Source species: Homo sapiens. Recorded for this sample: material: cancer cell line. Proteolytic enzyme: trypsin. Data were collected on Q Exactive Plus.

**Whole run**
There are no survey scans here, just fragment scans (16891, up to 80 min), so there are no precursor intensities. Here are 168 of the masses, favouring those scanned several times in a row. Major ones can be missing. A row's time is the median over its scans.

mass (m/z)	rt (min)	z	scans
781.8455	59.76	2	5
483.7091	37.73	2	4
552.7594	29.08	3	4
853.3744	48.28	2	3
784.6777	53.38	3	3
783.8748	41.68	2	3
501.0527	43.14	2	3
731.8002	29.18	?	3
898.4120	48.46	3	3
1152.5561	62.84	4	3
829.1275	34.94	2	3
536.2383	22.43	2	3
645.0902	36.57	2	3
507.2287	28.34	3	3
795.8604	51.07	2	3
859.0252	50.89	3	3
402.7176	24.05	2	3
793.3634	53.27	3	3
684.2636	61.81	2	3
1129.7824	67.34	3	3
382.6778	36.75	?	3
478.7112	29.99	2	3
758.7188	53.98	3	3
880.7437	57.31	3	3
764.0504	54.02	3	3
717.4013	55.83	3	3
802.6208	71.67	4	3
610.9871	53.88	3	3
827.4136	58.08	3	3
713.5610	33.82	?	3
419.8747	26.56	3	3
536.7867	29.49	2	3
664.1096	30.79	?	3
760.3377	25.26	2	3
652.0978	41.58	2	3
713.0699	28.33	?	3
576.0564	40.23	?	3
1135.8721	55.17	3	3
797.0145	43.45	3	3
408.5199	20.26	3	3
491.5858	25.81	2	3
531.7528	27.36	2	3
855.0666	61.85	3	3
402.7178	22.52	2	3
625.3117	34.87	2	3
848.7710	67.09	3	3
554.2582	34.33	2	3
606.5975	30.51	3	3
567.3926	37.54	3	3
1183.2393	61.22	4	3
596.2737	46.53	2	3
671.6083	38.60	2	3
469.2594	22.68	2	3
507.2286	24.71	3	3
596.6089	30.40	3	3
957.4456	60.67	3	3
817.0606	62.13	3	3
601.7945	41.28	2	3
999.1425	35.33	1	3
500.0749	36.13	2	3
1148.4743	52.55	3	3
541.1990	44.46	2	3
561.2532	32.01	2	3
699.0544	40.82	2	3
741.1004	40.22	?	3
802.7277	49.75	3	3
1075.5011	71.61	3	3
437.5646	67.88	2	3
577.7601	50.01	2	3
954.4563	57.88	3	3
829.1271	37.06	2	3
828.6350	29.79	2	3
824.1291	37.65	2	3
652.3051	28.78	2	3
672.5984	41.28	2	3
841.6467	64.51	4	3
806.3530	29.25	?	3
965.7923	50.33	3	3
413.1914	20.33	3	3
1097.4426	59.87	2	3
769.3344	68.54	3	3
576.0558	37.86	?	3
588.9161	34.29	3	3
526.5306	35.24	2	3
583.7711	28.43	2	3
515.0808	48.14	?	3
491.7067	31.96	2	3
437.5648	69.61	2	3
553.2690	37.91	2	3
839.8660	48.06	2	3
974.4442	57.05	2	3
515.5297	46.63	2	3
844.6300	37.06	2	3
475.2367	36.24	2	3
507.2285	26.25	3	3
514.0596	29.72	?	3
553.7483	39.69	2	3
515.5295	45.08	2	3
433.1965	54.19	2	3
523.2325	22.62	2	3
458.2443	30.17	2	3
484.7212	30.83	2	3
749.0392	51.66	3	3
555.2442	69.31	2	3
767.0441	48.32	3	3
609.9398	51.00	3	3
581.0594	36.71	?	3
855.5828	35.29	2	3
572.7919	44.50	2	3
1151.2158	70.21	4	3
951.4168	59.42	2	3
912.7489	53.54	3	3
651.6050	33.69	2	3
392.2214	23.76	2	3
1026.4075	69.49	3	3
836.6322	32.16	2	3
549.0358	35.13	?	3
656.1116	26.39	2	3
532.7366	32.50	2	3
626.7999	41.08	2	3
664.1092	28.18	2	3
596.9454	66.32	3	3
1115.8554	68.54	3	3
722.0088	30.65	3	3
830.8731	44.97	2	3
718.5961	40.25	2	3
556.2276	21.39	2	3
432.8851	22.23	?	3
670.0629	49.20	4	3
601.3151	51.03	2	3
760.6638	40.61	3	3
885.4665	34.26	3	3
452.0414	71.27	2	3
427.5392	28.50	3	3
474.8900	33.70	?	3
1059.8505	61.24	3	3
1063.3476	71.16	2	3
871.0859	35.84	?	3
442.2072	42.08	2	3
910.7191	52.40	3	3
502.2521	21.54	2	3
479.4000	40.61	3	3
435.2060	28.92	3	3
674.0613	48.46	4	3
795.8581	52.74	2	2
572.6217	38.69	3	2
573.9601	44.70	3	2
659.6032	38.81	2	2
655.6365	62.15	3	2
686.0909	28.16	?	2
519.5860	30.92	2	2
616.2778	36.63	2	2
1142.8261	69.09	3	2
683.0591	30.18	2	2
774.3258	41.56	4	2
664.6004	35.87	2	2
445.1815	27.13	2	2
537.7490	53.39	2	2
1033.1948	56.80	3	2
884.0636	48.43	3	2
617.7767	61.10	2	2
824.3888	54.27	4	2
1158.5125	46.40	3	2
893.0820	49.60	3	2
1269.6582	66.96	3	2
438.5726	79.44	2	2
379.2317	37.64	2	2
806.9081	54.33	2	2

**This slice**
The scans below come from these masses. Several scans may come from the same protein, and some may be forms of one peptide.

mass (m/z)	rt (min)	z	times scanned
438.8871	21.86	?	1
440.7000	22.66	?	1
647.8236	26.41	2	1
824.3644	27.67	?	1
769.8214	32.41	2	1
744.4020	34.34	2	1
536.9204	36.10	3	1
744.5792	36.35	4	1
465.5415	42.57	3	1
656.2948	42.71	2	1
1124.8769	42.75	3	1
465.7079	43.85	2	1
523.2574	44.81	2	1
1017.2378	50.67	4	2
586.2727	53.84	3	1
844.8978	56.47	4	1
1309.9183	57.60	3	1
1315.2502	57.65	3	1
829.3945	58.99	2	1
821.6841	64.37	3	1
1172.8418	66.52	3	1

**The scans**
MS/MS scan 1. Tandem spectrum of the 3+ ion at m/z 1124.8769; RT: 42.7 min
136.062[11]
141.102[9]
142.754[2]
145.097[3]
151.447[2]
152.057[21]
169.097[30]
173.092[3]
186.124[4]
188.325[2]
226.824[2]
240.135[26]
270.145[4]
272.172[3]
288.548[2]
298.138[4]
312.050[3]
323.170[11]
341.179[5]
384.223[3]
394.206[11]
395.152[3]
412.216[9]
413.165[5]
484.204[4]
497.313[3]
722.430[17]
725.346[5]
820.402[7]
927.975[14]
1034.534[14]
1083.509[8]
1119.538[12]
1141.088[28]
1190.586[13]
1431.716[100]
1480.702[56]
Candidate: TAPAAPAEDAVAAAAAAPSEPSEPSRPS[+79.9663]PQPKPR
Confidence in the match: moderate
Also possible: TAPAAPAEDAVAAAAAAPSEPSEPS[+79.9663]RPSPQPKPR (very weak); TAPAAPAEDAVAAAAAAPSEPS[+79.9663]EPSRPSPQPKPR (very weak)
Protein: Pleckstrin homology-like domain family A member 2 (PHLDA2, Q53GA4)
Assigned peaks (top candidate): 145.097 is a(2), 173.092 is b(2), 240.135 is internal APA, 270.145 is b(3), 272.172 is y(2), 298.138 is internal PAE, 323.170 is b(4)-H2O, 341.179 is b(4), 384.223 is a(5), 394.206 is b(5)-H2O, 412.216 is b(5), 413.165 is internal PAED, 484.204 is internal PAEDA, 497.313 is y(4), 722.430 is y(6), 820.402 is y(14)++, 927.975 is y(17)-H3PO4++, 1034.534 is y(20)-H3PO4++, 1083.509 is y(20)++, 1141.088 is y(23)-H3PO4++

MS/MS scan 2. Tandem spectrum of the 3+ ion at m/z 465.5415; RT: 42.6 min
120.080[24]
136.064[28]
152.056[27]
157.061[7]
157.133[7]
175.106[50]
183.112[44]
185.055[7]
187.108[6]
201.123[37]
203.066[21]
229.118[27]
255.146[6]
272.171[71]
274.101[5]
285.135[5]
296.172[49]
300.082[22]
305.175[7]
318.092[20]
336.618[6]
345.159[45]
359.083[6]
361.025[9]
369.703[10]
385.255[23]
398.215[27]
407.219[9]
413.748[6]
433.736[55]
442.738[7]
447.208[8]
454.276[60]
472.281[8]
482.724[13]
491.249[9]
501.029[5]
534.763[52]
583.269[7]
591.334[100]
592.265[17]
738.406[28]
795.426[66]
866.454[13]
Candidate: LDSDAGFHS[+79.9663]LPR
Confidence in the match: very strong
Protein: NHS-like protein 1 (NHSL1, Q5SYE7)
Assigned peaks: 120.080 is F immonium, 185.055 is internal DS-H2O, 201.123 is a(2), 203.066 is internal DS, 229.118 is b(2), 255.146 is y(2)-NH3, 272.171 is y(2), 274.101 is internal SDA, 285.135 is internal FH, 296.172 is y(5)-H3PO4++, 300.082 is internal DSD-H2O, 318.092 is internal DSD, 345.159 is y(5)++, 369.703 is y(6)-H3PO4++, 385.255 is y(3), 398.215 is y(7)-H3PO4++, 433.736 is y(8)-H3PO4++, 447.208 is y(7)++, 454.276 is y(4)-H3PO4, 482.724 is y(8)++, 491.249 is y(9)-H3PO4++, 534.763 is y(10)-H3PO4++, 591.334 is y(5)-H3PO4, 738.406 is y(6)-H3PO4, 795.426 is y(7)-H3PO4, 866.454 is y(8)-H3PO4

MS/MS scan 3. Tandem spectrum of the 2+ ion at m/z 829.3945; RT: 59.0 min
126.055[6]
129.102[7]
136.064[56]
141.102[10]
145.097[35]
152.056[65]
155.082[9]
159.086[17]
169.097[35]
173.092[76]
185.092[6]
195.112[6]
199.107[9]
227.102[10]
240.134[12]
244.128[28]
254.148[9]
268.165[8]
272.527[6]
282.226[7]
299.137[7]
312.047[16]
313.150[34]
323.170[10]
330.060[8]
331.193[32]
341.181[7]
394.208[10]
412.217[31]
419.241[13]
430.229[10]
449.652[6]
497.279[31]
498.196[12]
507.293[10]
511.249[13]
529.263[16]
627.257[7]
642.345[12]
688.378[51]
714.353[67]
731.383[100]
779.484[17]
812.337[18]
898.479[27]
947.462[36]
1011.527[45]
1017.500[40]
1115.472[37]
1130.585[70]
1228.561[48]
Candidate: TAASVLNNFIES[+79.9663]PSK
Confidence in the match: strong
Protein: Methylcytosine dioxygenase TET2 (TET2, Q6N021)
Assigned peaks: 129.102 is y(1)-H2O, 145.097 is a(2), 155.082 is b(2)-H2O, 173.092 is b(2), 244.128 is b(3), 313.150 is b(4)-H2O, 331.193 is y(3), 412.217 is b(5)-H2O, 430.229 is b(5), 498.196 is y(4), 529.263 is y(5)-H3PO4, 642.345 is y(6)-H3PO4, 1017.500 is y(9)-H3PO4, 1115.472 is y(9), 1130.585 is y(10)-H3PO4, 1228.561 is y(10)

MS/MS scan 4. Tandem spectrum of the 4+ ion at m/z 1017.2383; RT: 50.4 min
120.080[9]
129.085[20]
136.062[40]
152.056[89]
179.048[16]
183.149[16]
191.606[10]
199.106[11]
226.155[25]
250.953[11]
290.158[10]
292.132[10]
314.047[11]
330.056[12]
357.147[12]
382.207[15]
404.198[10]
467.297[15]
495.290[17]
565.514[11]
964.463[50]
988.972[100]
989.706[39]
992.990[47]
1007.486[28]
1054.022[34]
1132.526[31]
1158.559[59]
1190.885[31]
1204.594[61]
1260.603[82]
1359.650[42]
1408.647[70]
Candidate: LPNGLGGPN[+0.9840]GFPKPT[+79.9663]PEEGPPELNRQSPNSSSAAASVASR
Confidence in the match: very weak
Also possible: LPNGLGGPNGFPKPTPEEGPPELNRQS[+79.9663]PNSSSAAASVASR as its M+1 isotope (very weak)
Protein: Probable E3 ubiquitin-protein ligase IRF2BPL (IRF2BPL, Q9H1B7), if the peptide is right
Assigned peaks (top candidate): 120.080 is F immonium, 183.149 is a(2), 382.207 is b(4), 467.297 is a(5), 495.290 is b(5), 988.972 is y(39)++++, 1007.486 is b(11)-H2O, 1132.526 is b(22)++, 1204.594 is y(13), 1260.603 is y(25)-H2O++, 1359.650 is y(27)-H3PO4++, 1408.647 is y(27)++

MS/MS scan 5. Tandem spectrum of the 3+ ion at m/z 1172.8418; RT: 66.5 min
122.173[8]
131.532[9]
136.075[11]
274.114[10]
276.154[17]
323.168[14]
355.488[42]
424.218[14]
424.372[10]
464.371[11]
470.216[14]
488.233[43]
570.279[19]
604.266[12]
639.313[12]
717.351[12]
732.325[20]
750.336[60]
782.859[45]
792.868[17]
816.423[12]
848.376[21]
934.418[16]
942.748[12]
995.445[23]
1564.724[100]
Candidate: unassigned

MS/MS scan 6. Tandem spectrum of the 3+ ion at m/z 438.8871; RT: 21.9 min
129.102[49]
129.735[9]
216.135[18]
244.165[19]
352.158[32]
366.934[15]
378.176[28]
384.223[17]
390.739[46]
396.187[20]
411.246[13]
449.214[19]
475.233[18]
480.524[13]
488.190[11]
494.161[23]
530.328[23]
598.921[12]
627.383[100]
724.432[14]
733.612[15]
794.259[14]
Candidate: TS[+79.9663]PGAPPPASKPK
Confidence in the match: moderate
Also possible: T[+79.9663]SPGAPPPASKPK (very weak)
Protein: Iroquois-class homeodomain protein IRX-2 (IRX2, Q9BZI1)
Assigned peaks (top candidate): 129.102 is y(1)-H2O, 244.165 is y(2), 384.223 is internal PASK, 396.187 is b(5)-H3PO4, 411.246 is y(8)++, 494.161 is b(5), 530.328 is y(5), 627.383 is y(6), 724.432 is y(7)

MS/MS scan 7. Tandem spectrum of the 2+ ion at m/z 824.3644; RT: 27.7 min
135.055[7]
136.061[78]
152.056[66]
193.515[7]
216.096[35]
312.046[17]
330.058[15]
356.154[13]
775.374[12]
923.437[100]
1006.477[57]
Candidate: SQSAAVT[+79.9663]PSSTTSSTR
Confidence in the match: weak
Protein: Proteasomal ubiquitin receptor ADRM1 (ADRM1, Q16186), if the peptide is right
Assigned peaks: 216.096 is b(2), 356.154 is b(4)-H2O, 775.374 is precursor-H3PO4++, 923.437 is y(9), 1006.477 is y(10)-H3PO4

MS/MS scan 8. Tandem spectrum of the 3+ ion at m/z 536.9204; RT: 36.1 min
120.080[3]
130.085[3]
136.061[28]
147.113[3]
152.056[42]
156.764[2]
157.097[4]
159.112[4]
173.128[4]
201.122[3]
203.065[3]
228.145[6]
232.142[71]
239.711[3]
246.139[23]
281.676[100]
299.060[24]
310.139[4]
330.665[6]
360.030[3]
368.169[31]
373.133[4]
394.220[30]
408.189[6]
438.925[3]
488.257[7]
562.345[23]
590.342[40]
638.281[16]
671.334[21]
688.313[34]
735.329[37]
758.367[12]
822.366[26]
Candidate: RAPS[+79.9663]PVVSPTEM[+15.9949]NK
Confidence in the match: very strong
Protein: SH3 and multiple ankyrin repeat domains protein 2 (SHANK2, Q9UPX8)
Assigned peaks: 130.085 is y(1)-NH3, 147.113 is y(1), 228.145 is b(2), 246.139 is b(5)-H3PO4++, 368.169 is y(6)++, 394.220 is b(4)-H3PO4, 408.189 is y(3), 590.342 is b(6)-H3PO4, 638.281 is y(5), 671.334 is y(6)-CH4SO, 688.313 is b(6), 735.329 is y(6), 758.367 is y(7)-CH4SO, 822.366 is y(7)

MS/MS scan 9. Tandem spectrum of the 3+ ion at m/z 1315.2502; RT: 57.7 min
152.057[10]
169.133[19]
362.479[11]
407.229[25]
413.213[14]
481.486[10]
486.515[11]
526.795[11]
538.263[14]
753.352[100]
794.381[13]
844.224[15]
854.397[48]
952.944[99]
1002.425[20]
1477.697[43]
Candidate: [-17.0265]-QVPVMQGTGM[+15.9949]QGASIQGGSQPGGFS[+79.9663]PGQNQVTPQDHEK
Confidence in the match: weak
Protein: Cleavage stimulation factor subunit 2 (CSTF2, P33240), if the peptide is right
Assigned peaks: 407.229 is b(4), 413.213 is y(3), 538.263 is b(5), 753.352 is y(6), 854.397 is y(7), 952.944 is y(18)-H3PO4++, 1477.697 is y(13)

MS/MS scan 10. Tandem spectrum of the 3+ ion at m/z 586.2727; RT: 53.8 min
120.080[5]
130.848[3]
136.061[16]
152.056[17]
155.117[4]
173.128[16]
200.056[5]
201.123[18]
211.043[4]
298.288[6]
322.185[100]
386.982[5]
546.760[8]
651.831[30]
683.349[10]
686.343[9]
Candidate: ISSS[+79.9663]PLGSHQVFDFR
Confidence in the match: strong
Protein: Protein TANC2 (TANC2, Q9HCD6)
Assigned peaks: 120.080 is F immonium, 173.128 is a(2), 201.123 is b(2), 322.185 is y(2), 546.760 is y(9)++, 651.831 is y(11)++, 683.349 is y(5), 686.343 is y(12)-H3PO4++

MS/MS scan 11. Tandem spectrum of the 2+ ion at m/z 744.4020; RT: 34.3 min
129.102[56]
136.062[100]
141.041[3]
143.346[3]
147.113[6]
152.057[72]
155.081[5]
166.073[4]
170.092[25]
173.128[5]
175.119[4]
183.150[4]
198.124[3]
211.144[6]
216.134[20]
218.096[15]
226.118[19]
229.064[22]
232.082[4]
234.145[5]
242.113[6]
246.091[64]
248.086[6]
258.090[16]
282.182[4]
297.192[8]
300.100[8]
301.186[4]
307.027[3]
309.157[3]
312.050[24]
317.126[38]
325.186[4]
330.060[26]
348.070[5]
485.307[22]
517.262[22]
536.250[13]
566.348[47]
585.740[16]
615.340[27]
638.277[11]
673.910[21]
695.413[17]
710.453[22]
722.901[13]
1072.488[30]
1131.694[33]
Candidate: no reliable match

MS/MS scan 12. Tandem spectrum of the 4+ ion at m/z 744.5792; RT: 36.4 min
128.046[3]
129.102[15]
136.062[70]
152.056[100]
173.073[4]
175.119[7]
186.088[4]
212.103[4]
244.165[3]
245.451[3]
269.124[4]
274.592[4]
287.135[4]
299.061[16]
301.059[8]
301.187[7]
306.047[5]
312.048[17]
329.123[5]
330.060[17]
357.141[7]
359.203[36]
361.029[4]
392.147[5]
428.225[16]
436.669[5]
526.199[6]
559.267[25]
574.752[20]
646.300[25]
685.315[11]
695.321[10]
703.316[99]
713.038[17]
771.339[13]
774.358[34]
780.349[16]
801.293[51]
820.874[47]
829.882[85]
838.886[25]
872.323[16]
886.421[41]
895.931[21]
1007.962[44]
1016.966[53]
Candidate: ESSAAQAGSHATHPGTSVLEGGAAGSMS[+79.9663]PSR
Confidence in the match: strong
Protein: NHS-like protein 1 (NHSL1, Q5SYE7)
Assigned peaks: 175.119 is y(1), 186.088 is internal GGA, 287.135 is internal AAGS, 329.123 is y(5)++, 357.141 is b(4)-H2O, 359.203 is y(3), 392.147 is y(7)-H2O++, 428.225 is y(4)-H3PO4, 436.669 is y(8)++, 526.199 is y(4), 559.267 is y(5)-H3PO4, 646.300 is y(6)-H3PO4, 703.316 is y(7)-H3PO4, 774.358 is y(8)-H3PO4, 780.349 is b(17)-H2O++, 801.293 is y(7), 829.882 is b(18)-H2O++, 838.886 is b(18)++, 872.323 is y(8), 886.421 is b(19)-H2O++, 1007.962 is b(22)-H2O++, 1016.966 is b(22)++

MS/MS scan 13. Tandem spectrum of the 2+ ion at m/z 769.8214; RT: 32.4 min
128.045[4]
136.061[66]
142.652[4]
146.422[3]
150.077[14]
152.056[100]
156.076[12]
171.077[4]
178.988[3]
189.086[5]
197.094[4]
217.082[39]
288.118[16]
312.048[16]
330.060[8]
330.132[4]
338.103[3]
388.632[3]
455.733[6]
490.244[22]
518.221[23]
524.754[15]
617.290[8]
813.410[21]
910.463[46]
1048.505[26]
Candidate: SEASSS[+79.9663]PPVVTSSSH
Confidence in the match: strong
Also possible: SEASS[+79.9663]SPPVVTSSSH (very weak); SEAS[+79.9663]SSPPVVTSSSH (very weak)
Protein: Transcription factor SOX-2 (SOX2, P48431)
Assigned peaks (top candidate): 156.076 is y(1), 189.086 is a(2), 217.082 is b(2), 288.118 is b(3), 455.733 is y(9)++, 490.244 is y(10)-H3PO4++, 518.221 is y(5), 617.290 is y(6), 813.410 is y(8), 910.463 is y(9)

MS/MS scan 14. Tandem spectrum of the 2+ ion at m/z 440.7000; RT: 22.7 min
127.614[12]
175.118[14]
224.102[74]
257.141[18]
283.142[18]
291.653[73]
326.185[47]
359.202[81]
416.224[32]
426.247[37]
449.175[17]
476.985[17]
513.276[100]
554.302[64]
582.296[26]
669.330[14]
Candidate: LSS[+79.9663]PGPSR
Confidence in the match: very strong
Protein: Thioredoxin reductase 3 (TXNRD3, Q86VQ6)
Assigned peaks: 175.118 is y(1), 257.141 is y(5)++, 291.653 is y(6)-H3PO4++, 359.202 is y(3), 416.224 is y(4), 513.276 is y(5), 582.296 is y(6)-H3PO4, 669.330 is y(7)-H3PO4

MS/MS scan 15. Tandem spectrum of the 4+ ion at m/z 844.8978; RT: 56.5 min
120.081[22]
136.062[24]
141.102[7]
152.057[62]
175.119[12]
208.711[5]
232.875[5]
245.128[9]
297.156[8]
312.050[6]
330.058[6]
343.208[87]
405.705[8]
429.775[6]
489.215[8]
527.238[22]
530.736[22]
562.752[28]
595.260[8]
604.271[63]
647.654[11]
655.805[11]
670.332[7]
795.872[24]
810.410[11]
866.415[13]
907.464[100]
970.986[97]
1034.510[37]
Candidate: FPVPHN[+0.9840]GSSEATLPAQMSTLHVS[+79.9663]PPPSADPAR
Confidence in the match: strong
Protein: PDZ and LIM domain protein 4 (PDLIM4, P50479)
Assigned peaks: 120.081 is F immonium, 175.119 is y(1), 245.128 is b(2), 297.156 is internal PAQ, 343.208 is y(3), 405.705 is y(8)++, 527.238 is b(10)++, 562.752 is b(11)++, 604.271 is b(12)-H2O++, 655.805 is y(12)++, 810.410 is y(8), 907.464 is y(9), 970.986 is y(19)-H3PO4++

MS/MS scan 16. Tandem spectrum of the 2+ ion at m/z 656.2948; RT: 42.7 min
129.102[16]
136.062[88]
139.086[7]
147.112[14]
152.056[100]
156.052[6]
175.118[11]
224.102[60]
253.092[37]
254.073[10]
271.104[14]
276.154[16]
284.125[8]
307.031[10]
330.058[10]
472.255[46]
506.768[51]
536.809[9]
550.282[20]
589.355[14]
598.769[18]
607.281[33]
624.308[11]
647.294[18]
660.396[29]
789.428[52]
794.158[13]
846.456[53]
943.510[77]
Candidate: NSS[+79.9663]PGEASLLEK
Confidence in the match: strong
Also possible: NS[+79.9663]SPGEASLLEK (very weak)
Protein: Nucleolar protein 8 (NOL8, Q76FK4)
Assigned peaks (top candidate): 129.102 is y(1)-H2O, 147.112 is y(1), 271.104 is b(3)-H3PO4, 276.154 is y(2), 284.125 is internal PGE, 472.255 is y(9)++, 506.768 is y(10)-H3PO4++, 550.282 is y(11)-H3PO4++, 589.355 is y(5), 647.294 is precursor-H2O++, 660.396 is y(6), 789.428 is y(7), 846.456 is y(8), 943.510 is y(9)

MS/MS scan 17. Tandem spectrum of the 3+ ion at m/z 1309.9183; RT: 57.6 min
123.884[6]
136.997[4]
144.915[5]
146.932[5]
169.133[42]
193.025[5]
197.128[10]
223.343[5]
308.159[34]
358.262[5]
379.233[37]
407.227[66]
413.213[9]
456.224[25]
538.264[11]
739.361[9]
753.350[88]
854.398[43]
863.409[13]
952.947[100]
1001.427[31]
Candidate: [-17.0265]-QVPVMQGTGMQGASIQGGSQPGGFS[+79.9663]PGQNQVTPQDHEK
Confidence in the match: weak
Protein: Cleavage stimulation factor subunit 2 (CSTF2, P33240), if the peptide is right
Assigned peaks: 169.133 is internal VP-CO, 197.128 is internal VP, 308.159 is b(3), 379.233 is a(4), 407.227 is b(4), 413.213 is y(3), 456.224 is internal PVMQ, 538.264 is b(5), 753.350 is y(6), 854.398 is y(7), 863.409 is b(9)-H2O, 952.947 is y(18)-H3PO4++

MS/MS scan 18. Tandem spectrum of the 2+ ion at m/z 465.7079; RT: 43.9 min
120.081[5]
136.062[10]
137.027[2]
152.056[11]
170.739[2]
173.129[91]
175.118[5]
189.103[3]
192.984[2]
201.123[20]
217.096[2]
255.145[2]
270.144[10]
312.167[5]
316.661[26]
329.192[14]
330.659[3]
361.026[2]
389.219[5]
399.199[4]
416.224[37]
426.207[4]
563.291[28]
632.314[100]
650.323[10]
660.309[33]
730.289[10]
Candidate: SLS[+79.9663]FSGPR
Confidence in the match: very strong
Protein: NHS-like protein 1 (NHSL1, Q5SYE7)
Assigned peaks: 120.081 is F immonium, 173.129 is a(2), 175.118 is y(1), 201.123 is b(2), 255.145 is y(2)-NH3, 270.144 is b(3)-H3PO4, 312.167 is y(3)-NH3, 316.661 is y(6)-H3PO4++, 329.192 is y(3), 399.199 is y(4)-NH3, 416.224 is y(4), 563.291 is y(5), 632.314 is y(6)-H3PO4, 730.289 is y(6)

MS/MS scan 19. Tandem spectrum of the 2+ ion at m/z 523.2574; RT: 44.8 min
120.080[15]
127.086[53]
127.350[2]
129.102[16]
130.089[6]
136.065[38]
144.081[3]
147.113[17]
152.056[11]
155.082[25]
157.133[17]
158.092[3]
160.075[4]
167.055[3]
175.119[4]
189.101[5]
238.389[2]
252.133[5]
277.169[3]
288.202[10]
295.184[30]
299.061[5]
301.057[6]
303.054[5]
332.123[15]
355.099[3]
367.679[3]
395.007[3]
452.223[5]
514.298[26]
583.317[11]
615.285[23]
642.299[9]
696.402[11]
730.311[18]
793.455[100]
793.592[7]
Candidate: no peptide assigned

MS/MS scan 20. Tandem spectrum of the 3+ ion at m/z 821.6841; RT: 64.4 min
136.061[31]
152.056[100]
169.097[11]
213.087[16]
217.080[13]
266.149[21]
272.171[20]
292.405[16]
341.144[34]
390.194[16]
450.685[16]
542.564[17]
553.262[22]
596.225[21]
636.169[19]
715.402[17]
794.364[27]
Candidate: unassigned

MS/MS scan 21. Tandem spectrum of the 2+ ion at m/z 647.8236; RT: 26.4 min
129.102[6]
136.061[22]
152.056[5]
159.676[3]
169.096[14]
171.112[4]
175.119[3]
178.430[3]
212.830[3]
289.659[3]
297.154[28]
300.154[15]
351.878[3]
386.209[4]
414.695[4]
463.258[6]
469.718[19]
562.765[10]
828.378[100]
Candidate: VAPAQPSEEGPGR
Confidence in the match: strong
Protein: Eukaryotic translation initiation factor 4B (EIF4B, P23588)
Assigned peaks: 169.096 is internal AP, 171.112 is b(2), 175.119 is y(1), 297.154 is internal PAQ, 386.209 is y(4), 414.695 is y(8)++, 469.718 is y(9)-H2O++, 562.765 is y(11)++, 828.378 is y(8)

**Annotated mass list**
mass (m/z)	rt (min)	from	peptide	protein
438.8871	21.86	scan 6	TS[+79.9663]PGAPPPASKPK (site uncertain)	IRX2
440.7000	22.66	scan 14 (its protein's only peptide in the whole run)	LSS[+79.9663]PGPSR	TXNRD3 (rests on one peptide)
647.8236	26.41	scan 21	VAPAQPSEEGPGR	EIF4B
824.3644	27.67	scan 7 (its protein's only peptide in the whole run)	SQSAAVT[+79.9663]PSSTTSSTR (uncertain)	ADRM1, if the peptide is right (rests on one peptide)
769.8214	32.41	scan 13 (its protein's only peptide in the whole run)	SEASSS[+79.9663]PPVVTSSSH (site uncertain)	SOX2 (rests on one peptide)
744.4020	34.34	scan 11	unlabelled	-
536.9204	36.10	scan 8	RAPS[+79.9663]PVVSPTEM[+15.9949]NK	SHANK2
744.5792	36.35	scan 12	ESSAAQAGSHATHPGTSVLEGGAAGSMS[+79.9663]PSR	NHSL1
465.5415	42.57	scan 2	LDSDAGFHS[+79.9663]LPR	NHSL1
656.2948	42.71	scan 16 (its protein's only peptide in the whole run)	NSS[+79.9663]PGEASLLEK (site uncertain)	NOL8 (rests on one peptide)
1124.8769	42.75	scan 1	TAPAAPAEDAVAAAAAAPSEPSEPSRPS[+79.9663]PQPKPR (site uncertain)	PHLDA2
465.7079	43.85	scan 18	SLS[+79.9663]FSGPR	NHSL1
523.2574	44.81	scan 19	unlabelled	-
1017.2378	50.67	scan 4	LPNGLGGPN[+0.9840]GFPKPT[+79.9663]PEEGPPELNRQSPNSSSAAASVASR (only a guess)	IRF2BPL, if the peptide is right
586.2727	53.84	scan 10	ISSS[+79.9663]PLGSHQVFDFR	TANC2
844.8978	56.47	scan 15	FPVPHN[+0.9840]GSSEATLPAQMSTLHVS[+79.9663]PPPSADPAR	PDLIM4
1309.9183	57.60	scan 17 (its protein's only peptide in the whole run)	[-17.0265]-QVPVMQGTGMQGASIQGGSQPGGFS[+79.9663]PGQNQVTPQDHEK (uncertain)	CSTF2, if the peptide is right (rests on one peptide)
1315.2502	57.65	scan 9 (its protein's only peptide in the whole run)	[-17.0265]-QVPVMQGTGM[+15.9949]QGASIQGGSQPGGFS[+79.9663]PGQNQVTPQDHEK (uncertain)	CSTF2, if the peptide is right (rests on one peptide)
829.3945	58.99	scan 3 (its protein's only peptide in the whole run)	TAASVLNNFIES[+79.9663]PSK	TET2 (rests on one peptide)
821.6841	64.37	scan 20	unlabelled	-
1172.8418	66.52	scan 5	unlabelled	-

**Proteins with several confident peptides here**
- Scans 2, 12 and 18: 3 peptides of NHS-like protein 1 (NHSL1, Q5SYE7). These scans cover residues 320-331, 1249-1279 and 1493-1500 of its 1610 residues.